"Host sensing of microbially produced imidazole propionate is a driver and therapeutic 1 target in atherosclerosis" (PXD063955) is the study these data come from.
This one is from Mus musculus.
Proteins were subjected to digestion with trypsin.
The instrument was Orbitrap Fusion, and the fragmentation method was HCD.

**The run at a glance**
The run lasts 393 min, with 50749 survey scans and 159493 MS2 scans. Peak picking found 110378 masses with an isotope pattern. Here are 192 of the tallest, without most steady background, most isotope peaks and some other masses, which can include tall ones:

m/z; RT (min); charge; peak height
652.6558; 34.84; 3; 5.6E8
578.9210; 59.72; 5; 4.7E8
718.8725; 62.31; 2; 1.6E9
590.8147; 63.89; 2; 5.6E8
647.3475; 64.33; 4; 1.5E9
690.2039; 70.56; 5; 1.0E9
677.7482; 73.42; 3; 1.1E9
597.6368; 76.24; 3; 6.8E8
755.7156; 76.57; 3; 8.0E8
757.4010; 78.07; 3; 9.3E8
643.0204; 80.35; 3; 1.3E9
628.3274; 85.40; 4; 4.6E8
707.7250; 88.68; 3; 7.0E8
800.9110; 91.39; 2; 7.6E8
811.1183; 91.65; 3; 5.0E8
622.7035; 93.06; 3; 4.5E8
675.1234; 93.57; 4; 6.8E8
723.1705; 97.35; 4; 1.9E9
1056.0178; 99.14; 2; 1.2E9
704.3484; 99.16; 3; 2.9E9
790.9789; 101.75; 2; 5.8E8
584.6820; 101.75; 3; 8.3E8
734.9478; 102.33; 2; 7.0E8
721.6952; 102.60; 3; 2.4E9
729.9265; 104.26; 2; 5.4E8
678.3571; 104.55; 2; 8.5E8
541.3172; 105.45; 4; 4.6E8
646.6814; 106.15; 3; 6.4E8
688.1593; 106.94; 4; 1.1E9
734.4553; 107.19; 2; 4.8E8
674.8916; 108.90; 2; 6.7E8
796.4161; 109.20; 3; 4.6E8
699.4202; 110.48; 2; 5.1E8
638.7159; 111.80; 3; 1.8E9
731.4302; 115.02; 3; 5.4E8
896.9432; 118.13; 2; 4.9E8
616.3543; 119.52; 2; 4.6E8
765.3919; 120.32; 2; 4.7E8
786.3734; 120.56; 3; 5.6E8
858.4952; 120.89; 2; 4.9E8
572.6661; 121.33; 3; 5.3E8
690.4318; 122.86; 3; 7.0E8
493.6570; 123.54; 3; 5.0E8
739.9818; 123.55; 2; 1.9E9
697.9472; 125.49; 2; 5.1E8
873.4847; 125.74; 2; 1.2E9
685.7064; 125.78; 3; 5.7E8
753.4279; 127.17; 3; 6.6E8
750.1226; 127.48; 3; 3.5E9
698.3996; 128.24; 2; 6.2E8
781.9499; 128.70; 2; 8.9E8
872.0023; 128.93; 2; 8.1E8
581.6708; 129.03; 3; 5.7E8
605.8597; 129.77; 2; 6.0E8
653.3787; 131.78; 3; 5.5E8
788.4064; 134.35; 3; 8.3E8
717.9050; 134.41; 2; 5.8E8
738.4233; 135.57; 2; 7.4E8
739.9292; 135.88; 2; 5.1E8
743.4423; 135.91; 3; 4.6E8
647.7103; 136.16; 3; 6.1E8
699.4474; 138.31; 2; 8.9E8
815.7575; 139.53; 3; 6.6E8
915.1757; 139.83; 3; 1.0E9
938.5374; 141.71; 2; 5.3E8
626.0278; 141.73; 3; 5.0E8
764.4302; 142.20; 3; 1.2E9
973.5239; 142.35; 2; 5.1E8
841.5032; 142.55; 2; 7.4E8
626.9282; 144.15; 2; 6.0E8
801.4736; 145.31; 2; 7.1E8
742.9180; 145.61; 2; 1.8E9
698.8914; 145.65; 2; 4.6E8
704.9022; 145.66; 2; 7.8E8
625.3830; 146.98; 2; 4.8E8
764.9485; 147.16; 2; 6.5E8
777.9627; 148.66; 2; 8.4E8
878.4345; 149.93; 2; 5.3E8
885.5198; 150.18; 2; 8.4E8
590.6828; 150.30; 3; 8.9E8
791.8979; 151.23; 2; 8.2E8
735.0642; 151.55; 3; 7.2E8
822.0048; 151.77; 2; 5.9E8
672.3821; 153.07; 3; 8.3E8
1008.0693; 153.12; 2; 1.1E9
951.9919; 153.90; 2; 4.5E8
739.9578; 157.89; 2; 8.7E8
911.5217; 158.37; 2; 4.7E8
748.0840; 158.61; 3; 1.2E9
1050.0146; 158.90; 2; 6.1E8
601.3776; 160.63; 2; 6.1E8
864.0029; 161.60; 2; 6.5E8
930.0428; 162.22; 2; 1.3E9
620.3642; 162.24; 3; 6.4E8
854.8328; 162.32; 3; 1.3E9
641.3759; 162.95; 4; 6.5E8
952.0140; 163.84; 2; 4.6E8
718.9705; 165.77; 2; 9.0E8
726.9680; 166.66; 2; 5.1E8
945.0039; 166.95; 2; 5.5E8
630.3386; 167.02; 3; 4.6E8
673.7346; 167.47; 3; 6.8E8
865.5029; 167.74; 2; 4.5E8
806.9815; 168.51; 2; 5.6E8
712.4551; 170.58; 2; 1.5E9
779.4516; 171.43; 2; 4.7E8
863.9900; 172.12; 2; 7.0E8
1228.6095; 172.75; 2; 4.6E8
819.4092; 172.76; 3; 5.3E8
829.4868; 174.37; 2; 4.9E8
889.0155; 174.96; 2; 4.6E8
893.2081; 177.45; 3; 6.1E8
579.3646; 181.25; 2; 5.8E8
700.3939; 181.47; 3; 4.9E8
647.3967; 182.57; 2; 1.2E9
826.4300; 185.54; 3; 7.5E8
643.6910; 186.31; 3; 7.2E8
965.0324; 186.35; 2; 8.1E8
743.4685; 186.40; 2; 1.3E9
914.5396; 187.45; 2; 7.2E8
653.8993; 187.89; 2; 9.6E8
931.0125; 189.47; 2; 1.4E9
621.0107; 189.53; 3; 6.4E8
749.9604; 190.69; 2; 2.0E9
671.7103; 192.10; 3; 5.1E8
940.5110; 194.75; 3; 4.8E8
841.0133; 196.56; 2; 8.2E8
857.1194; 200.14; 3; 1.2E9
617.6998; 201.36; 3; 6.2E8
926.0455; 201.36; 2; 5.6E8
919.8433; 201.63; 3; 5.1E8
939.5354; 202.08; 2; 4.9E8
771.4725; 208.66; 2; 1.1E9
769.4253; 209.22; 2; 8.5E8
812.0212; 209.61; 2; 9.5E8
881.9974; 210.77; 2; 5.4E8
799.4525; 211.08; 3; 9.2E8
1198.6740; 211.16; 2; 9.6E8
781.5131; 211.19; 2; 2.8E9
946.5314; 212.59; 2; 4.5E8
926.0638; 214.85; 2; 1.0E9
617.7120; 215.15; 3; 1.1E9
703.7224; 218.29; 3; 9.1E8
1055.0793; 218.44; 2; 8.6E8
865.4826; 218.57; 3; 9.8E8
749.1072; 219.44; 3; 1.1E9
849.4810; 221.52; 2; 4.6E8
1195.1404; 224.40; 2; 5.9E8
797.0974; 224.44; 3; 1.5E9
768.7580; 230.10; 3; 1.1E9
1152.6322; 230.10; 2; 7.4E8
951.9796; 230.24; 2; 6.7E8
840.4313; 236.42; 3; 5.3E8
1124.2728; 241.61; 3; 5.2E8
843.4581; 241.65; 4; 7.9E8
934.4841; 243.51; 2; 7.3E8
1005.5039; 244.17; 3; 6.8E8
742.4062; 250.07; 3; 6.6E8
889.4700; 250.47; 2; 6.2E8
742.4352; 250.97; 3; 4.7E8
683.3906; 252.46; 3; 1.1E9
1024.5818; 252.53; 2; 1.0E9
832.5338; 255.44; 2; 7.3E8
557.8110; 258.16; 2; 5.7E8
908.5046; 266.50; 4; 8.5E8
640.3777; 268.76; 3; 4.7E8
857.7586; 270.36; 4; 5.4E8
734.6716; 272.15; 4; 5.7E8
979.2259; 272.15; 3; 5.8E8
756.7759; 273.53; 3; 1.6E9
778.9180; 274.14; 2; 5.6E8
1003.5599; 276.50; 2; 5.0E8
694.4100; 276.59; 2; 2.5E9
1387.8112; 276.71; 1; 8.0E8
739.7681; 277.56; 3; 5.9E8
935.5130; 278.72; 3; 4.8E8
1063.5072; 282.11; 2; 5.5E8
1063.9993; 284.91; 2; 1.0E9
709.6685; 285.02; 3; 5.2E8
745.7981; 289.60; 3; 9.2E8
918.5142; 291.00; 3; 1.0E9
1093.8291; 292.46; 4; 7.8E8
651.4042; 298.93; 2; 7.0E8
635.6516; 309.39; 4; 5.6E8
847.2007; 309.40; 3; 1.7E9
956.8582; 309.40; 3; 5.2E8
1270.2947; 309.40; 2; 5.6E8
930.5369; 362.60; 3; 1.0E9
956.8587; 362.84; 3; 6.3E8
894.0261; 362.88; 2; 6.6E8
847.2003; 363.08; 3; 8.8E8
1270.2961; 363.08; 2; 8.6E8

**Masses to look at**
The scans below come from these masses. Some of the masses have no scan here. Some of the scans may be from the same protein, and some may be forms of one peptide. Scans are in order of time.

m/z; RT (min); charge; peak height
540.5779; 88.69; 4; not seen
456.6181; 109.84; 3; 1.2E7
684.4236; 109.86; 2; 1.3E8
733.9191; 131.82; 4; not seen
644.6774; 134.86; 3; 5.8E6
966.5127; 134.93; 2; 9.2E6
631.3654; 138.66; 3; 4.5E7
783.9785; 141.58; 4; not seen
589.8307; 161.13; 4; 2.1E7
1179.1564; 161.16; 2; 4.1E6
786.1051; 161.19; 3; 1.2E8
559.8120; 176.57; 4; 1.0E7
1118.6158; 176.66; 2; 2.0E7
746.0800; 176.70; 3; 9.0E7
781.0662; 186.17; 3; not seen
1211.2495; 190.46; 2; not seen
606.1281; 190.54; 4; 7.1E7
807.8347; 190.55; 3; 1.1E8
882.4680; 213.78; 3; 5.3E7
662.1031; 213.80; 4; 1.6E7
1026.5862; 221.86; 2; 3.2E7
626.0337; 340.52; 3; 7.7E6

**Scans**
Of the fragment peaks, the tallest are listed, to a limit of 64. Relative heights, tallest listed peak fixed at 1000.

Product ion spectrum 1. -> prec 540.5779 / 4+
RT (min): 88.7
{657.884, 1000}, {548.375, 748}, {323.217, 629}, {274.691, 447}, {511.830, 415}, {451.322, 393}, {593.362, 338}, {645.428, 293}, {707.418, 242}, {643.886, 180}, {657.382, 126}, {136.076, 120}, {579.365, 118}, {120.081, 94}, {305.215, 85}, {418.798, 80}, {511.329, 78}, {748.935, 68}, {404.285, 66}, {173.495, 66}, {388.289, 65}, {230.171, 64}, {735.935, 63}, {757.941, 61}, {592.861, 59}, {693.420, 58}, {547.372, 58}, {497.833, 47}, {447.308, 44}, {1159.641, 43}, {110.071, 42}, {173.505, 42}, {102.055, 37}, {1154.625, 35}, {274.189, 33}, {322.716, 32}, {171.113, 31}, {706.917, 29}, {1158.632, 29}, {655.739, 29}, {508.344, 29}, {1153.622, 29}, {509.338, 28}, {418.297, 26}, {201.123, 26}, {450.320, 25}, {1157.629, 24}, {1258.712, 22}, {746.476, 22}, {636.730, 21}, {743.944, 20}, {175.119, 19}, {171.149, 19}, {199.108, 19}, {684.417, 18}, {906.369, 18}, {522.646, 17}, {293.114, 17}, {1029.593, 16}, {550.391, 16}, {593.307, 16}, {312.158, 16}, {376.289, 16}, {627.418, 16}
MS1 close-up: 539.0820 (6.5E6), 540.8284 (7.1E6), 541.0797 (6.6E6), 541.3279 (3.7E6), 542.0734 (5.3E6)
Suggested sequence: [+304.2071]-VK[+304.2071]GEYEVTPPK[+304.2071] [99%]
Source protein: AHNAK nucleoprotein (Ahnak, E9Q616)
What each peak is:
102.055: imm(E)
136.076: imm(Y)
171.113: internal-TP-CO
199.108: internal-TP
201.123: internal-VT
274.691: y2++
293.114: internal-EY
305.215: cleaved tag
323.217: y3++
376.289: a1+
404.285: b1+
418.798: b2++
447.308: b3++
451.322: y1+
511.830: b4++
548.375: y2+
593.362: b5++
627.418: y3-H2O+
645.428: y3+
657.884: b6++
707.418: b7++
746.476: y4+
748.935: b8-H2O++
757.941: b8++

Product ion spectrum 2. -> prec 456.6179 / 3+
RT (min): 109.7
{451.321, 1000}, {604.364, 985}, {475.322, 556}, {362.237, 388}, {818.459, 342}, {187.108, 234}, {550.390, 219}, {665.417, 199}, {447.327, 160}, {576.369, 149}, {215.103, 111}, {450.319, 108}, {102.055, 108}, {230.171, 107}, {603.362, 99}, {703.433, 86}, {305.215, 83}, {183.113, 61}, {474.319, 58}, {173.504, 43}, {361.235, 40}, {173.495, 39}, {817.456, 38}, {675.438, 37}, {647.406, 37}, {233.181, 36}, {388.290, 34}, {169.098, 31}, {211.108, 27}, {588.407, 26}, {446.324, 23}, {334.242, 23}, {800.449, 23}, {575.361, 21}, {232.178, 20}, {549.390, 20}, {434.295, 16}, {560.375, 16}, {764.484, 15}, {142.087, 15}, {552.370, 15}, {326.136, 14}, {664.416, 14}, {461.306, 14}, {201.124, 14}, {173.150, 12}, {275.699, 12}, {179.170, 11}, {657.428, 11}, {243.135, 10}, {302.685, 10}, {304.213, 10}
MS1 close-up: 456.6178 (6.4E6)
Suggested sequence: [+304.2071]-GLEVDVK[+304.2071] [99%]
Source protein: AHNAK nucleoprotein (Ahnak, E9Q616)
What each peak is:
102.055: imm(E)
187.108: internal-VD-CO
215.103: internal-VD
243.135: internal-LE
275.699: y2++
305.215: cleaved tag
334.242: a1+
362.237: b1+
434.295: y1-NH3+
447.327: a2+
451.321: y1+
475.322: b2+
550.390: y2+
576.369: a3+
604.364: b3+
647.406: y3-H2O+
665.417: y3+
675.438: a4+
703.433: b4+
764.484: y4+
800.449: b5-H2O+
818.459: b5+

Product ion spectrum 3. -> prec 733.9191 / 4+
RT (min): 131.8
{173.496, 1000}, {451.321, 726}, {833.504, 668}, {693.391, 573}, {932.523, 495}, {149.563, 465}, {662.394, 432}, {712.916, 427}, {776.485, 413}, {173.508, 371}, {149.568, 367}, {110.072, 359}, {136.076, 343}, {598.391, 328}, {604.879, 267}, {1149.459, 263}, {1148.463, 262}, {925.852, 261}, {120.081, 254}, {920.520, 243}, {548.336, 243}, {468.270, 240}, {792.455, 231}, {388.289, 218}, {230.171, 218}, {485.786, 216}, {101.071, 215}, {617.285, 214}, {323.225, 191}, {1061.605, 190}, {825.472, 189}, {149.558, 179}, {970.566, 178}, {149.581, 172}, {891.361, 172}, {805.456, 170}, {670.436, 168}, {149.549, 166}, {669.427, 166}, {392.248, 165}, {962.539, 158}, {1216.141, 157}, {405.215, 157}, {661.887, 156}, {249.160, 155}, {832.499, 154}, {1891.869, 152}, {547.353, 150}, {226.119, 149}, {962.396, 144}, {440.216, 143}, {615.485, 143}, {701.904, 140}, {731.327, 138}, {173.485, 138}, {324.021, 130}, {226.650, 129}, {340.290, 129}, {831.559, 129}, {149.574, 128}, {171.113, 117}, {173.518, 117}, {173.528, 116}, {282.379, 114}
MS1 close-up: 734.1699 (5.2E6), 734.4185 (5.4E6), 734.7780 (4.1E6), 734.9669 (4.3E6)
Suggested sequence: [+304.2071]-GSK[+304.2071]VDIDTPQVDVHGPDLK[+304.2071] [99%]
Source protein: AHNAK nucleoprotein (Ahnak, E9Q616)
What each peak is:
101.071: imm(Q)
110.072: imm(H)
440.216: internal-PQVD
451.321: y1+
485.786: y6++
548.336: b5++
604.879: b6++
662.394: b7++
712.916: b8++
776.485: y4+
805.456: y12++
825.472: b10++
833.504: y5+
932.523: b12++
970.566: y6+

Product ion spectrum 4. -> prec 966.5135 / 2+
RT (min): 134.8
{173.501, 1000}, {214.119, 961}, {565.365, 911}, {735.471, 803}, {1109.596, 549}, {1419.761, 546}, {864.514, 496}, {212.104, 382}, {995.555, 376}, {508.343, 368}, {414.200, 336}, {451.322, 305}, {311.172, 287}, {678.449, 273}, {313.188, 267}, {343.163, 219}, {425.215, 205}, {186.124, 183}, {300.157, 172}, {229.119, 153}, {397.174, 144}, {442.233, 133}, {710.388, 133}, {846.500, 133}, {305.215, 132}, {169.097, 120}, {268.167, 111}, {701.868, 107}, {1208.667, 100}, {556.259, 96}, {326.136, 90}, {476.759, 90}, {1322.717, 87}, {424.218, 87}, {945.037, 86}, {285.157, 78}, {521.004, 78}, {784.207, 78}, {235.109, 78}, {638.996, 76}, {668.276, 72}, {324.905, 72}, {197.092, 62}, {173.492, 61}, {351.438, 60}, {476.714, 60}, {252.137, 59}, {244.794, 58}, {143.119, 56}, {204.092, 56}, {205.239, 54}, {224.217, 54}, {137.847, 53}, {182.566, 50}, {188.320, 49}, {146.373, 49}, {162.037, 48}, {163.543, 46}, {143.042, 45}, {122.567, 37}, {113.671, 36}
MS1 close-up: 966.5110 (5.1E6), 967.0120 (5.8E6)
Suggested sequence: VNVEAPNVNMEGLGGK[+304.2071] [99%]
Source protein: AHNAK nucleoprotein (Ahnak, E9Q616)
What each peak is:
169.097: internal-AP
186.124: a2+
197.092: b2-NH3+
212.104: internal-PN
214.119: b2+
229.119: internal-VE
285.157: internal-GLGG
300.157: internal-VEA
305.215: cleaved tag
311.172: internal-PNV
313.188: b3+
343.163: internal-NVE
414.200: internal-NVEA
424.218: b4-H2O+
425.215: internal-PNVN
442.233: b4+
451.322: y1+
508.343: y2+
556.259: internal-PNVNM
565.365: y3+
678.449: y4+
701.868: y11-NH3++
710.388: y11++
735.471: y5+
846.500: y6-H2O+
864.514: y6+
995.555: y7+
1109.596: y8+
1208.667: y9+
1322.717: y10+
1419.761: y11+

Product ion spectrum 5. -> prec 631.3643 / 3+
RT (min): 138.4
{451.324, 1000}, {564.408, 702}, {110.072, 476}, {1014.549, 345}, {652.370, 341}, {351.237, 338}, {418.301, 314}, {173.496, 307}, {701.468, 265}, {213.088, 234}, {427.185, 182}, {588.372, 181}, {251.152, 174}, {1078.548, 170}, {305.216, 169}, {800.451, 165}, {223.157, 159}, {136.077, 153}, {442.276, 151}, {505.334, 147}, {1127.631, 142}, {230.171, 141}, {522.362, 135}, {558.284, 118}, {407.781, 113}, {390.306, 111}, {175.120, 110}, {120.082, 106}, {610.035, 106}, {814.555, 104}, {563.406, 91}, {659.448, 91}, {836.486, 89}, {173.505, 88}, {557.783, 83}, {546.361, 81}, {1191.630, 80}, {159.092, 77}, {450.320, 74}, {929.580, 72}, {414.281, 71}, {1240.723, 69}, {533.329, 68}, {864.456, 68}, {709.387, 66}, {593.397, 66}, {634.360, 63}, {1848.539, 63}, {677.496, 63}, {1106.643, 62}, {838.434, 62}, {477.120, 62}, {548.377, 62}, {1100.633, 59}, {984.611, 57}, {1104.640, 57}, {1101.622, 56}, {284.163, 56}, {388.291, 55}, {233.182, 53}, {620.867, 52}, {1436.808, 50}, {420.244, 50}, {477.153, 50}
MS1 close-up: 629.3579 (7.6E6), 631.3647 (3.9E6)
Suggested sequence: [+304.2071]-ISM[+15.9949]PDVDLHIK[+304.2071] [50%]; [+304.2071]-ISM[+15.9949]PDVDLHLK[+304.2071] [50%]
Mass alone cannot separate the I and L versions.
Source protein: AHNAK nucleoprotein (Ahnak, E9Q616)
What each peak is (top candidate):
110.072: imm(H)
213.088: internal-PD
223.157: internal-LH-CO
251.152: internal-LH
305.216: cleaved tag
351.237: y3++
390.306: a1+
407.781: y4++
418.301: b1+
427.185: internal-PDVD
451.324: y1+
505.334: b2+
564.408: y2+
588.372: b3-CH4SO+
610.035: precursor-CH4SO+++
620.867: y8++
634.360: b3-H2O+
652.370: b3+
701.468: y3+
800.451: b5-CH4SO+
814.555: y4+
864.456: b5+
929.580: y5+
1014.549: b7-CH4SO+
1078.548: b7+
1127.631: b8-CH4SO+
1191.630: b8+
1240.723: y8+

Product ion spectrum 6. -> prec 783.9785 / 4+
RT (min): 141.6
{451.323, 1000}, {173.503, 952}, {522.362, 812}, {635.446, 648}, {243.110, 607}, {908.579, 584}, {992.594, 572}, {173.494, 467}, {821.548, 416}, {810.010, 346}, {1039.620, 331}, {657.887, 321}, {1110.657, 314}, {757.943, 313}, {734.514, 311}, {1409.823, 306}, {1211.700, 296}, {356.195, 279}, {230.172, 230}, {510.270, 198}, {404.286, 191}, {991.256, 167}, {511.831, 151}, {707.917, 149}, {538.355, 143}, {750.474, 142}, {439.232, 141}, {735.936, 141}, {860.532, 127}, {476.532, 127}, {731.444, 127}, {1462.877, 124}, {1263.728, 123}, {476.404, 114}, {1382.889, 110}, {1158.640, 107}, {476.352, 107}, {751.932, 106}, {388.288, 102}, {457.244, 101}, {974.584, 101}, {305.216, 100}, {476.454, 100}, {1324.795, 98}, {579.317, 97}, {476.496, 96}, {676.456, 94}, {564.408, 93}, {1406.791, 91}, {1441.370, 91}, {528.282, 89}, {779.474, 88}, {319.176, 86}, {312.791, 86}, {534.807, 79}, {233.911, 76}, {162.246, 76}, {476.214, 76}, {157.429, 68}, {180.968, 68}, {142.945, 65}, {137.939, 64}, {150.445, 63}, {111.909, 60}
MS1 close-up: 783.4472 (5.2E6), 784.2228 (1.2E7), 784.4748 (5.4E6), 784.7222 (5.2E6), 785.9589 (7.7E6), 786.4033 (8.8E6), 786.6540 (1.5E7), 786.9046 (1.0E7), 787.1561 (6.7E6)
Compared with scan 1, the neutral mass is about 973.60 Da heavier. The peaks in common include that scan's b1+, b4++, b6++, b8++ and y1+. Shifted by that mass, divided by the ion's charge: scan 1's y3++ to 810.010 (y9++ here).
Suggested sequence: [+304.2071]-VK[+304.2071]GEYEVTPPK[+304.2071]LEGELK[+304.2071] [90%]
Source protein: AHNAK nucleoprotein (Ahnak, E9Q616)
What each peak is:
305.216: cleaved tag
404.286: b1+
451.323: y1+
511.831: b4++
564.408: y2+
657.887: b6++
750.474: y4+
757.943: b8++
779.474: precursor-H2O++++
810.010: y9++
860.532: y10++
974.584: y12++
992.594: y6+

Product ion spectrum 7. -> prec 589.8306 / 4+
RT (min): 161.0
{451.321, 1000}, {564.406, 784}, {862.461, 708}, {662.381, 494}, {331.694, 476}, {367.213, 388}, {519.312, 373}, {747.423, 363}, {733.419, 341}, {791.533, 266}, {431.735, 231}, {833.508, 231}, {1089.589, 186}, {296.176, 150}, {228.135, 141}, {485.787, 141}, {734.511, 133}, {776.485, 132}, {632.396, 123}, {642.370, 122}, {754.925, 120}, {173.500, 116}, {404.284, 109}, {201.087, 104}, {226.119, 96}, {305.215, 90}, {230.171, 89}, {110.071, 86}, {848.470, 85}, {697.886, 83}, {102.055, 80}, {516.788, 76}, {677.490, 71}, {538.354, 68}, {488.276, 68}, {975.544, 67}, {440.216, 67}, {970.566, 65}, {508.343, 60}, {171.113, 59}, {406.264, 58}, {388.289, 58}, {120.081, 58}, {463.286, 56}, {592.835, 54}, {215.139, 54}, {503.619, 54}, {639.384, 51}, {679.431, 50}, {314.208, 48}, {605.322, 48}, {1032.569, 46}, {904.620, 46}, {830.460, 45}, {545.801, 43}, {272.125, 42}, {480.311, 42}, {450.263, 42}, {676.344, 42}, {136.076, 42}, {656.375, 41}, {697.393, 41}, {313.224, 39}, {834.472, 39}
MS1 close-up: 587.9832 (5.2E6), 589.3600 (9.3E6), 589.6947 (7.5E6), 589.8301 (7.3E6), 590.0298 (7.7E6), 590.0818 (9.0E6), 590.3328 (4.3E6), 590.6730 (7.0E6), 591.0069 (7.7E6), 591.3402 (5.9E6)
Relative to scan 3, the neutral mass is about 576.35 Da lighter. Shared peaks include that scan's y1+, y4+, y5+, y6+ and y6++.
Suggested sequence: [+304.2071]-VDIDTPQVDVHGPDLK[+304.2071] [99%]
Source protein: AHNAK nucleoprotein (Ahnak, E9Q616)
What each peak is:
110.071: imm(H)
226.119: internal-PQ
228.135: internal-QV
305.215: cleaved tag
404.284: b1+
440.216: internal-PQVD
451.321: y1+
485.787: y6++
503.619: y11+++
519.312: b2+
564.406: y2+
592.835: y8++
632.396: b3+
642.370: y9++
676.344: internal-PQVDVH
679.431: y3+
697.393: y10-H2O++
697.886: y10-NH3++
747.423: b4+
754.925: y11++
776.485: y4+
830.460: b5-H2O+
833.508: y5+
848.470: b5+
970.566: y6+
Looks chimeric with: [+304.2071]-TGQAAELGGLLK[+304.2071], charge 3, m/z 589.36; its peaks: b2+ 463.286, b4+ 662.381, y3+ 677.490, b5+ 733.419, y4+ 734.511, y5+ 791.533, b6+ 862.461, y6+ 904.620, b7+ 975.544, b8+ 1032.569, b9+ 1089.589

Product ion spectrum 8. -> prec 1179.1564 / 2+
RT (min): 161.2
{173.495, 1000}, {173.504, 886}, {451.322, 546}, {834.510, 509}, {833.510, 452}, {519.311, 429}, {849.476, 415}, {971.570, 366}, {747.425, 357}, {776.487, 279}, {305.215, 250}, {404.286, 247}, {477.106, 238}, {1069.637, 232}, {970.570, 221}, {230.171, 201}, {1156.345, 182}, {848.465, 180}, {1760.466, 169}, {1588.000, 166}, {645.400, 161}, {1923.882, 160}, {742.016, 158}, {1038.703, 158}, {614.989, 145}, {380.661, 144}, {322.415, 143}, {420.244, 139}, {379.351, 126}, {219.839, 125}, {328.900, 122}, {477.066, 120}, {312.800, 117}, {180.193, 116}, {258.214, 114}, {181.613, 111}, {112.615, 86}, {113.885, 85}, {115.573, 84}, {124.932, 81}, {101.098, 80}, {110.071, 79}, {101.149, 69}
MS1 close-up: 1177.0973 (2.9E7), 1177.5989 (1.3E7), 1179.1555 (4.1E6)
Suggested sequence: [+304.2071]-VDIDTPQVDVHGPDLK[+304.2071] selected as M+1 [99%]
Source protein: AHNAK nucleoprotein (Ahnak, E9Q616)
What each peak is:
110.071: imm(H)
305.215: cleaved tag
404.286: b1+
451.322: y1+
519.311: b2+
747.425: b4+
776.487: y4+
833.510: y5+
834.510: y5+ isotope
848.465: b5+
849.476: b5+ isotope
970.570: y6+
971.570: y6+ isotope
1069.637: y7+

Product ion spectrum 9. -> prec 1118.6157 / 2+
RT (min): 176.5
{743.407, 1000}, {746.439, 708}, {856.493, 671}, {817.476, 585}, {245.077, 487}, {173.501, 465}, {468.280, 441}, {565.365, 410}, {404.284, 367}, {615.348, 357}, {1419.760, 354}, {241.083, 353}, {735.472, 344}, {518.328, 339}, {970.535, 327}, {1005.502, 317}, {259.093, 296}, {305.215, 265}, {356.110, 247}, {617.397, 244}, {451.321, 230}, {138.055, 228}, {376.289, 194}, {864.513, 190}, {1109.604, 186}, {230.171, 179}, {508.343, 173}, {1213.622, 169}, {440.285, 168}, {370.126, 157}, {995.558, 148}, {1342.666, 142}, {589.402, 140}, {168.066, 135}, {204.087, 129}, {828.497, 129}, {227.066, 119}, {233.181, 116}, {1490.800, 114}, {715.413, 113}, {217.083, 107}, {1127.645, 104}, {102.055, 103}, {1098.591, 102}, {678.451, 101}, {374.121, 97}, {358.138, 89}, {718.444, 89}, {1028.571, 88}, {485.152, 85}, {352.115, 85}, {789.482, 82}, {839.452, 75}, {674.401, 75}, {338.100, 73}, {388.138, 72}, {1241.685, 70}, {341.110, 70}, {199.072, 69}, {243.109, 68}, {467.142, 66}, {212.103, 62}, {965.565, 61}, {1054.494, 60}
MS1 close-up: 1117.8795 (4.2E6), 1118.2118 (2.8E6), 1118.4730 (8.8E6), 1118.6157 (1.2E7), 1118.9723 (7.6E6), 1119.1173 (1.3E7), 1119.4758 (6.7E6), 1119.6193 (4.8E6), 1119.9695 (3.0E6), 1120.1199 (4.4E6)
Relative to scan 4, this peptide measures about 304.20 Da heavier. The peaks in common include that scan's y2+, y3+, y4+, y5+, y6+, y7+, y8+ and y11+. Moved by the same mass: that scan's b2+ to 518.328, b3+ to 617.397, b4+ to 746.439.
Suggested sequence: [+304.2071]-VNVEAPNVNMEGLGGK[+304.2071] [99%]
Source protein: AHNAK nucleoprotein (Ahnak, E9Q616)
What each peak is:
102.055: imm(E)
305.215: cleaved tag
376.289: a1+
404.284: b1+
451.321: y1+
508.343: y2+
518.328: b2+
565.365: y3+
589.402: a3+
617.397: b3+
678.451: y4+
718.444: y5-NH3+
735.472: y5+
746.439: b4+
789.482: a5+
817.476: b5+
864.513: y6+
995.558: y7+
1028.571: b7+
1109.604: y8+
1127.645: b8+
1241.685: b9+
1419.760: y11+
1490.800: y12+

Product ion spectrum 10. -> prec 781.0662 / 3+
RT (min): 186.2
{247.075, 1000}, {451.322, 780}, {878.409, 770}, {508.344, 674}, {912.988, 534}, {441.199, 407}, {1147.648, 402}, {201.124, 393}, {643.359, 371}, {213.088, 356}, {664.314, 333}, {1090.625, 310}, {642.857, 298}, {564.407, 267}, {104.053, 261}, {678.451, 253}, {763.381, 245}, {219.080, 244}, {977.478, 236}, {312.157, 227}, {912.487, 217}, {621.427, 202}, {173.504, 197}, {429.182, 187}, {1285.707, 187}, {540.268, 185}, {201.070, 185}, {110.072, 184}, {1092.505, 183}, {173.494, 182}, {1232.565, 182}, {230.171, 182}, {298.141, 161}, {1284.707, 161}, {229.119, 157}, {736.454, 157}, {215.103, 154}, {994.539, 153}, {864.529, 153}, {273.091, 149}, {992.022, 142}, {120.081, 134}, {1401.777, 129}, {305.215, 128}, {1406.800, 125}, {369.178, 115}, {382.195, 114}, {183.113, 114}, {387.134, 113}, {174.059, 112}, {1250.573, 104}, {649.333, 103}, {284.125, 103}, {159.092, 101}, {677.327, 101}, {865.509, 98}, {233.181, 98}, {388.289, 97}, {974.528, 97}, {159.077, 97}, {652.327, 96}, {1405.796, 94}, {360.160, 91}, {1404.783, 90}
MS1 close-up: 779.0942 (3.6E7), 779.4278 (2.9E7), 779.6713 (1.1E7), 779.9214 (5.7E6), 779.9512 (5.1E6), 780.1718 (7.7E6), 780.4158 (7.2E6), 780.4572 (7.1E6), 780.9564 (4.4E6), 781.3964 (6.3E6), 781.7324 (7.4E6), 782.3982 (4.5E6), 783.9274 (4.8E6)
Suggested sequence: MDISAPDVEVHGPEWNLK[+304.2071] [99%]
Source protein: AHNAK nucleoprotein (Ahnak, E9Q616)
What each peak is:
104.053: imm(M)
110.072: imm(H)
159.092: imm(W)
219.080: a2+
247.075: b2+
284.125: internal-APD
305.215: cleaved tag
312.157: internal-PDV
360.160: b3+
429.182: b4-H2O+
441.199: internal-PDVE
451.322: y1+
540.268: internal-PDVEV
564.407: y2+
642.857: y8++
643.359: y8++ isotope
677.327: internal-PDVEVH
678.451: y3+
864.529: y4+
912.487: y13++
1090.625: y6+
1147.648: y7+
1284.707: y8+
1285.707: y8+ isotope

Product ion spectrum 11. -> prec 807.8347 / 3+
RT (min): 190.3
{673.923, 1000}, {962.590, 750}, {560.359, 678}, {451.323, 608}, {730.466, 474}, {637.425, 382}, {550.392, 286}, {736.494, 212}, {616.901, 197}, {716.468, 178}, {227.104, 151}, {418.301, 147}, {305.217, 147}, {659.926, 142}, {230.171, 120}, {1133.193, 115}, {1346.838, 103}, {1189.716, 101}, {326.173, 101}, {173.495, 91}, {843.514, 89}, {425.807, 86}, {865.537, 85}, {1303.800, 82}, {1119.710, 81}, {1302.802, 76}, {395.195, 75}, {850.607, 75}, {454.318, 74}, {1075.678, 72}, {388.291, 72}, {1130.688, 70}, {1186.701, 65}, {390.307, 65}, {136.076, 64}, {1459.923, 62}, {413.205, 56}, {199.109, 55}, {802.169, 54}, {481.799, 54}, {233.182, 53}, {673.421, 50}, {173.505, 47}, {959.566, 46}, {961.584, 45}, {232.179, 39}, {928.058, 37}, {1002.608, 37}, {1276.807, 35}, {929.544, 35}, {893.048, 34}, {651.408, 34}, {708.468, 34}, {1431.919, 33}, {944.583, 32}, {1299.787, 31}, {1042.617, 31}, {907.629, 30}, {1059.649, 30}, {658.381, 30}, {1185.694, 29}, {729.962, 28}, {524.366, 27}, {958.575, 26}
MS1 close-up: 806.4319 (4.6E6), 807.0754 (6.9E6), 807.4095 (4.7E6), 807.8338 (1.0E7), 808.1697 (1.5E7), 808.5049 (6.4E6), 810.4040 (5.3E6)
Suggested sequence: [+304.2071]-LK[+304.2071]GPDINLPEVSVK[+304.2071] [99%]
Source protein: AHNAK nucleoprotein (Ahnak, E9Q616)
What each peak is:
199.109: internal-PE-CO
227.104: internal-PE
305.217: cleaved tag
326.173: internal-PDI
390.307: a1+
413.205: internal-PEVS
418.301: b1+
425.807: b2++
451.323: y1+
454.318: b3++
481.799: y6++
550.392: y2+
560.359: b5++
616.901: b6++
637.425: y3+
673.923: b7++
730.466: b8++
736.494: y4+
802.169: precursor-NH3+++
843.514: b10++
850.607: b2+
865.537: y5+
893.048: b11++
907.629: b3+
928.058: b12-NH3++
944.583: y6-H2O+
962.590: y6+
1002.608: y13++
1075.678: y7+
1119.710: b5+
1189.716: y8+
1302.802: y9+
1303.800: y9+ isotope
1346.838: b7+
1431.919: a8+
1459.923: b8+

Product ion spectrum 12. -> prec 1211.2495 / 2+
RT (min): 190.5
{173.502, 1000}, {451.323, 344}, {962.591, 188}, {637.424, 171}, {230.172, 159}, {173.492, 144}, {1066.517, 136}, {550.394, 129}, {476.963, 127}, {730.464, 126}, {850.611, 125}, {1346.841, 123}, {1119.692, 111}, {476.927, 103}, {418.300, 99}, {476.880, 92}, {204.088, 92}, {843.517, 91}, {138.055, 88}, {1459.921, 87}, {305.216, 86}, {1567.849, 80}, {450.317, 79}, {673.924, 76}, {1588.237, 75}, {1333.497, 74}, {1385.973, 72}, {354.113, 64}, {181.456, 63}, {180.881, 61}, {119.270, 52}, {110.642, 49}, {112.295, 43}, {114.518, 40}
The same neutral mass as scan 11, at another charge and at about the same time. Shared peaks include scan 11's b7++, b8+, b8++, b10++, y1+, y2+, y3+ and y6+.
Suggested sequence: [+304.2071]-LK[+304.2071]GPDINLPEVSVK[+304.2071] [99%]
Source protein: AHNAK nucleoprotein (Ahnak, E9Q616)
What each peak is:
305.216: cleaved tag
418.300: b1+
451.323: y1+
550.394: y2+
637.424: y3+
673.924: b7++
730.464: b8++
843.517: b10++
850.611: b2+
962.591: y6+
1346.841: b7+
1459.921: b8+

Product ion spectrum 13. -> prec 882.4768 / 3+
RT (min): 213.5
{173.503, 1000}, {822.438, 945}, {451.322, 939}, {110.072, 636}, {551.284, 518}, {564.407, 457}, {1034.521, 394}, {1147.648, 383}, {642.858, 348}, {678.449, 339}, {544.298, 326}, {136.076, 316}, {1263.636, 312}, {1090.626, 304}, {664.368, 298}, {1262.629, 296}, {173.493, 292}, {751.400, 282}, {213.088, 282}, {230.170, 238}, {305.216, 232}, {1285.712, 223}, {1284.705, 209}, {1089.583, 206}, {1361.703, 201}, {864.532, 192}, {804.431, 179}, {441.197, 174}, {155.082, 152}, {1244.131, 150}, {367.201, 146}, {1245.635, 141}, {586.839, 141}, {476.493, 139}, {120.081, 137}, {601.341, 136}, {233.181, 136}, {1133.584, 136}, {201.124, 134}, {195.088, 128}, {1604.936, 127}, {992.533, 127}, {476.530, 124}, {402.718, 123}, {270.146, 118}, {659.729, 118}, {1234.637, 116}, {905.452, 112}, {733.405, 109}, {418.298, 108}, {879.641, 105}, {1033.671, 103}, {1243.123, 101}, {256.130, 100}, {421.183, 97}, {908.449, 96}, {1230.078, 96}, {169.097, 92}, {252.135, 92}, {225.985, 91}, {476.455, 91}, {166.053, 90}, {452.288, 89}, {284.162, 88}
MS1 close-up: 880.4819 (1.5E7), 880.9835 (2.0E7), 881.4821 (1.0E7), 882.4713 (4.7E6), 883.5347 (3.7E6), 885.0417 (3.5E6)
Compared with scan 10, this peptide measures about 304.23 Da heavier. Recurring here: scan 10's y1+, y2+, y3+, y4+, y6+, y7+, y8+ and y8++.
Suggested sequence: [+304.2071]-MDISAPDVEVHGPEWNLK[+304.2071] [90%]
Source protein: AHNAK nucleoprotein (Ahnak, E9Q616)
What each peak is:
110.072: imm(H)
155.082: internal-GP
169.097: internal-AP
195.088: internal-HG
201.124: internal-IS
213.088: internal-PD
256.130: internal-SAP
305.216: cleaved tag
421.183: internal-HGPE
441.197: internal-PDVE
451.322: y1+
551.284: b2+
564.407: y2+
642.858: y8++
664.368: b3+
678.449: y3+
751.400: b4+
804.431: b5-H2O+
822.438: b5+
864.532: y4+
1034.521: b7+
1090.626: y6+
1133.584: b8+
1147.648: y7+
1234.637: a9+
1262.629: b9+
1263.636: b9+ isotope
1284.705: y8+
1285.712: y8+ isotope
1361.703: b10+

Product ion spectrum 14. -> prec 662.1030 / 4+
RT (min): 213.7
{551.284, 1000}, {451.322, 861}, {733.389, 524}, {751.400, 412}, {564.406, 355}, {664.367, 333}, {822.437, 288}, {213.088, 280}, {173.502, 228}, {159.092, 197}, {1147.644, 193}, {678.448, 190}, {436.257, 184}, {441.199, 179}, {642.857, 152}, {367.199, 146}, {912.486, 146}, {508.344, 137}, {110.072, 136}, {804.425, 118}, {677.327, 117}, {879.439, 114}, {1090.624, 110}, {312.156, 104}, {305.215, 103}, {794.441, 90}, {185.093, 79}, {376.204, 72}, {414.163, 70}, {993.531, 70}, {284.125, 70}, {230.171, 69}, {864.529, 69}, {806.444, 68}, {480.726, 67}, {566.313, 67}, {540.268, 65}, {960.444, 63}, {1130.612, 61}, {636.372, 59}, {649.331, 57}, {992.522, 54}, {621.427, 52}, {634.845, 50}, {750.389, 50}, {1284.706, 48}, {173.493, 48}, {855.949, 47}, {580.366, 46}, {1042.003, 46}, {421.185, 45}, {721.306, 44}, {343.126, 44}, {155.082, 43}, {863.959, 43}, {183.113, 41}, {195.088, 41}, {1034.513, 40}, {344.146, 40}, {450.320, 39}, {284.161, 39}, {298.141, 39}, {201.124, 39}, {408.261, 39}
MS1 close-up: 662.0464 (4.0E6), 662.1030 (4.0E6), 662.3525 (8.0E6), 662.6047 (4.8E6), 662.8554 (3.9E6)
Same neutral mass as scan 13, at another charge and at about the same time. Shared peaks include scan 13's y1+, y2+, y3+, y4+, y6+, y7+, y8+ and y8++.
Suggested sequence: [+304.2071]-MDISAPDVEVHGPEWNLK[+304.2071] [99%]
Source protein: AHNAK nucleoprotein (Ahnak, E9Q616)
What each peak is:
110.072: imm(H)
155.082: internal-GP
159.092: imm(W)
183.113: internal-IS-H2O
185.093: internal-PD-CO
195.088: internal-HG
201.124: internal-IS
213.088: internal-PD
284.125: internal-APD
305.215: cleaved tag
312.156: internal-PDV
344.146: internal-DVE
408.261: a1+
421.185: internal-HGPE
436.257: b1+
441.199: internal-PDVE
451.322: y1+
540.268: internal-PDVEV
551.284: b2+
564.406: y2+
636.372: a3+
642.857: y8++
664.367: b3+
677.327: internal-PDVEVH
678.448: y3+
733.389: b4-H2O+
751.400: b4+
794.441: a5+
804.425: b5-H2O+
806.444: y11++
822.437: b5+
863.959: y12++
864.529: y4+
912.486: y13++
1034.513: b7+
1090.624: y6+
1130.612: y7-NH3+
1147.644: y7+
1284.706: y8+

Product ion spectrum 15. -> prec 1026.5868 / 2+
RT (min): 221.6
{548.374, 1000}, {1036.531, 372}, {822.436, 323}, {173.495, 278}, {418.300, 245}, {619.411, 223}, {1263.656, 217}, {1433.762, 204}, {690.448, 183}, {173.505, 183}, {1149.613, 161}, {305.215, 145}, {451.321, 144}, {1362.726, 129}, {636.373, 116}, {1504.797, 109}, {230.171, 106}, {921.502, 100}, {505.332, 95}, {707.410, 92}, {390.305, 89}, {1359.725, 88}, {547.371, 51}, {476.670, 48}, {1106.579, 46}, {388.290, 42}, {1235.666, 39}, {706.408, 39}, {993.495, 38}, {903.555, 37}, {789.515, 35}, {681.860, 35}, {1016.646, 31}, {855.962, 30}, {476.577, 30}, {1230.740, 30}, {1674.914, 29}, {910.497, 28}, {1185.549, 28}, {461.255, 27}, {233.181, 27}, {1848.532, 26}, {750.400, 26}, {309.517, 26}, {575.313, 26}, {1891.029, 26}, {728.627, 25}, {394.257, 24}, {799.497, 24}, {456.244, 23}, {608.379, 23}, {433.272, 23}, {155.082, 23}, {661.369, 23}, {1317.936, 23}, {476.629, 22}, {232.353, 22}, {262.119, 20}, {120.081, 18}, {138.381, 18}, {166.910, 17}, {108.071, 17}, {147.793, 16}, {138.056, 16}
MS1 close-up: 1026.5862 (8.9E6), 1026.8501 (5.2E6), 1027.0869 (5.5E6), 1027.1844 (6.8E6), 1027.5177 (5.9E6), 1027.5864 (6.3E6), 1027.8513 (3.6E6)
Suggested sequence: [+304.2071]-ISMADVDLNVAAPK[+304.2071] [99%]
Source protein: AHNAK nucleoprotein (Ahnak, E9Q616)
What each peak is:
305.215: cleaved tag
390.305: a1+
418.300: b1+
451.321: y1+
505.332: b2+
548.374: y2+
608.379: a3+
619.411: y3+
636.373: b3+
690.448: y4+
707.410: b4+
789.515: y5+
822.436: b5+
903.555: y6+
921.502: b6+
1016.646: y7+
1036.531: b7+
1149.613: b8+
1230.740: y9+
1235.666: a9+
1263.656: b9+
1362.726: b10+
1433.762: b11+
1504.797: b12+

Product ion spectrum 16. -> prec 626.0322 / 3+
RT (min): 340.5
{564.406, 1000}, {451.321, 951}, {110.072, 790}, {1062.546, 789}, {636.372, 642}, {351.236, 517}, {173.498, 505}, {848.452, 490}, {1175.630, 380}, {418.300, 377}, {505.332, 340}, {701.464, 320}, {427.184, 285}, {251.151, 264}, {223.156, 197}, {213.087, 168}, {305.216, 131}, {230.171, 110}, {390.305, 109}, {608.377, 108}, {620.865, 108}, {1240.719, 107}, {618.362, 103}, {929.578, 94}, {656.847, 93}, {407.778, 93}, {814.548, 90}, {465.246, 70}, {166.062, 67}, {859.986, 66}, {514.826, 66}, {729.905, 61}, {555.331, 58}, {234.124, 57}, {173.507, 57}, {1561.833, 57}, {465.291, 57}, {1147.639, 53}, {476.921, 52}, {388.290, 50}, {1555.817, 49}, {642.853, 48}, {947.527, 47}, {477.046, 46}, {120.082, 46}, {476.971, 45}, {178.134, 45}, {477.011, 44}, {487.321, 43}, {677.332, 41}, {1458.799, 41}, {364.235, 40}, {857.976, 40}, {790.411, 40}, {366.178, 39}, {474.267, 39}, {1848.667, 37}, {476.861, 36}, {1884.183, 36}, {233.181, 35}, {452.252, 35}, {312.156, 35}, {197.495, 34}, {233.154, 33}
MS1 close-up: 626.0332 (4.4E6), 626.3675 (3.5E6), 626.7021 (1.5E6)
Suggested sequence: [+304.2071]-ISMPDVDLHIK[+304.2071] [50%]; [+304.2071]-ISMPDVDLHLK[+304.2071] [50%]
Mass alone cannot separate the I and L versions.
Source protein: AHNAK nucleoprotein (Ahnak, E9Q616)
What each peak is (top candidate):
110.072: imm(H)
213.087: internal-PD
223.156: internal-LH-CO
251.151: internal-LH
305.216: cleaved tag
312.156: internal-PDV
351.236: y3++
364.235: internal-LHI
366.178: internal-DLH
390.305: a1+
407.778: y4++
418.300: b1+
427.184: internal-PDVD
451.321: y1+
465.246: internal-VDLH
465.291: y5++
487.321: b2-H2O+
505.332: b2+
514.826: y6++
564.406: y2+
608.377: a3+
618.362: b3-H2O+
620.865: y8++
636.372: b3+
656.847: b9++
677.332: internal-PDVDLH
701.464: y3+
729.905: y10++
814.548: y4+
848.452: b5+
929.578: y5+
947.527: b6+
1062.546: b7+
1147.639: a8+
1175.630: b8+
1240.719: y8+
1458.799: y10+

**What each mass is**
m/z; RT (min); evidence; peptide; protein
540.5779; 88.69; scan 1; [+304.2071]-VK[+304.2071]GEYEVTPPK[+304.2071]; Ahnak
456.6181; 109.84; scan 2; [+304.2071]-GLEVDVK[+304.2071]; Ahnak
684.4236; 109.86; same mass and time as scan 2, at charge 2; [+304.2071]-GLEVDVK[+304.2071]; Ahnak
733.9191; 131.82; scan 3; [+304.2071]-GSK[+304.2071]VDIDTPQVDVHGPDLK[+304.2071]; Ahnak
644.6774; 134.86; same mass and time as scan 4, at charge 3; VNVEAPNVNMEGLGGK[+304.2071]; Ahnak
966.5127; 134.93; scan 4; VNVEAPNVNMEGLGGK[+304.2071]; Ahnak
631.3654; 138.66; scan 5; [+304.2071]-ISM[+15.9949]PDVDLHIK[+304.2071] (I or L uncertain); Ahnak
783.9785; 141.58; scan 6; [+304.2071]-VK[+304.2071]GEYEVTPPK[+304.2071]LEGELK[+304.2071]; Ahnak
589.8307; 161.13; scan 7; [+304.2071]-VDIDTPQVDVHGPDLK[+304.2071]; Ahnak
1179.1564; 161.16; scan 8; [+304.2071]-VDIDTPQVDVHGPDLK[+304.2071] selected as M+1; Ahnak
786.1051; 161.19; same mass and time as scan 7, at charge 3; [+304.2071]-VDIDTPQVDVHGPDLK[+304.2071]; Ahnak
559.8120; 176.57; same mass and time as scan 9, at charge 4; [+304.2071]-VNVEAPNVNMEGLGGK[+304.2071]; Ahnak
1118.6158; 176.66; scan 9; [+304.2071]-VNVEAPNVNMEGLGGK[+304.2071]; Ahnak
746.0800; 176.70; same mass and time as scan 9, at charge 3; [+304.2071]-VNVEAPNVNMEGLGGK[+304.2071]; Ahnak
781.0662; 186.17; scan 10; MDISAPDVEVHGPEWNLK[+304.2071]; Ahnak
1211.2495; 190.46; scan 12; [+304.2071]-LK[+304.2071]GPDINLPEVSVK[+304.2071]; Ahnak
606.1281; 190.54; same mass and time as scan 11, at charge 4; [+304.2071]-LK[+304.2071]GPDINLPEVSVK[+304.2071]; Ahnak
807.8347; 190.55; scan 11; [+304.2071]-LK[+304.2071]GPDINLPEVSVK[+304.2071]; Ahnak
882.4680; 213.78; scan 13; [+304.2071]-MDISAPDVEVHGPEWNLK[+304.2071]; Ahnak
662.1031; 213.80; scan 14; [+304.2071]-MDISAPDVEVHGPEWNLK[+304.2071]; Ahnak
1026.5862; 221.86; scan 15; [+304.2071]-ISMADVDLNVAAPK[+304.2071]; Ahnak
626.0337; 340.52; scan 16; [+304.2071]-ISMPDVDLHIK[+304.2071] (I or L uncertain); Ahnak

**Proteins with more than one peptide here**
- Scans 1, 2, 3, 4, 5, 6, 7, 8, 9, 10, 11, 12, 13, 14, 15 and 16: 10 peptides of AHNAK nucleoprotein (Ahnak, E9Q616). These scans cover residues 575-588, 606-612, 616-633, 665-694, 698-708 and 712-747 of its 5656 residues.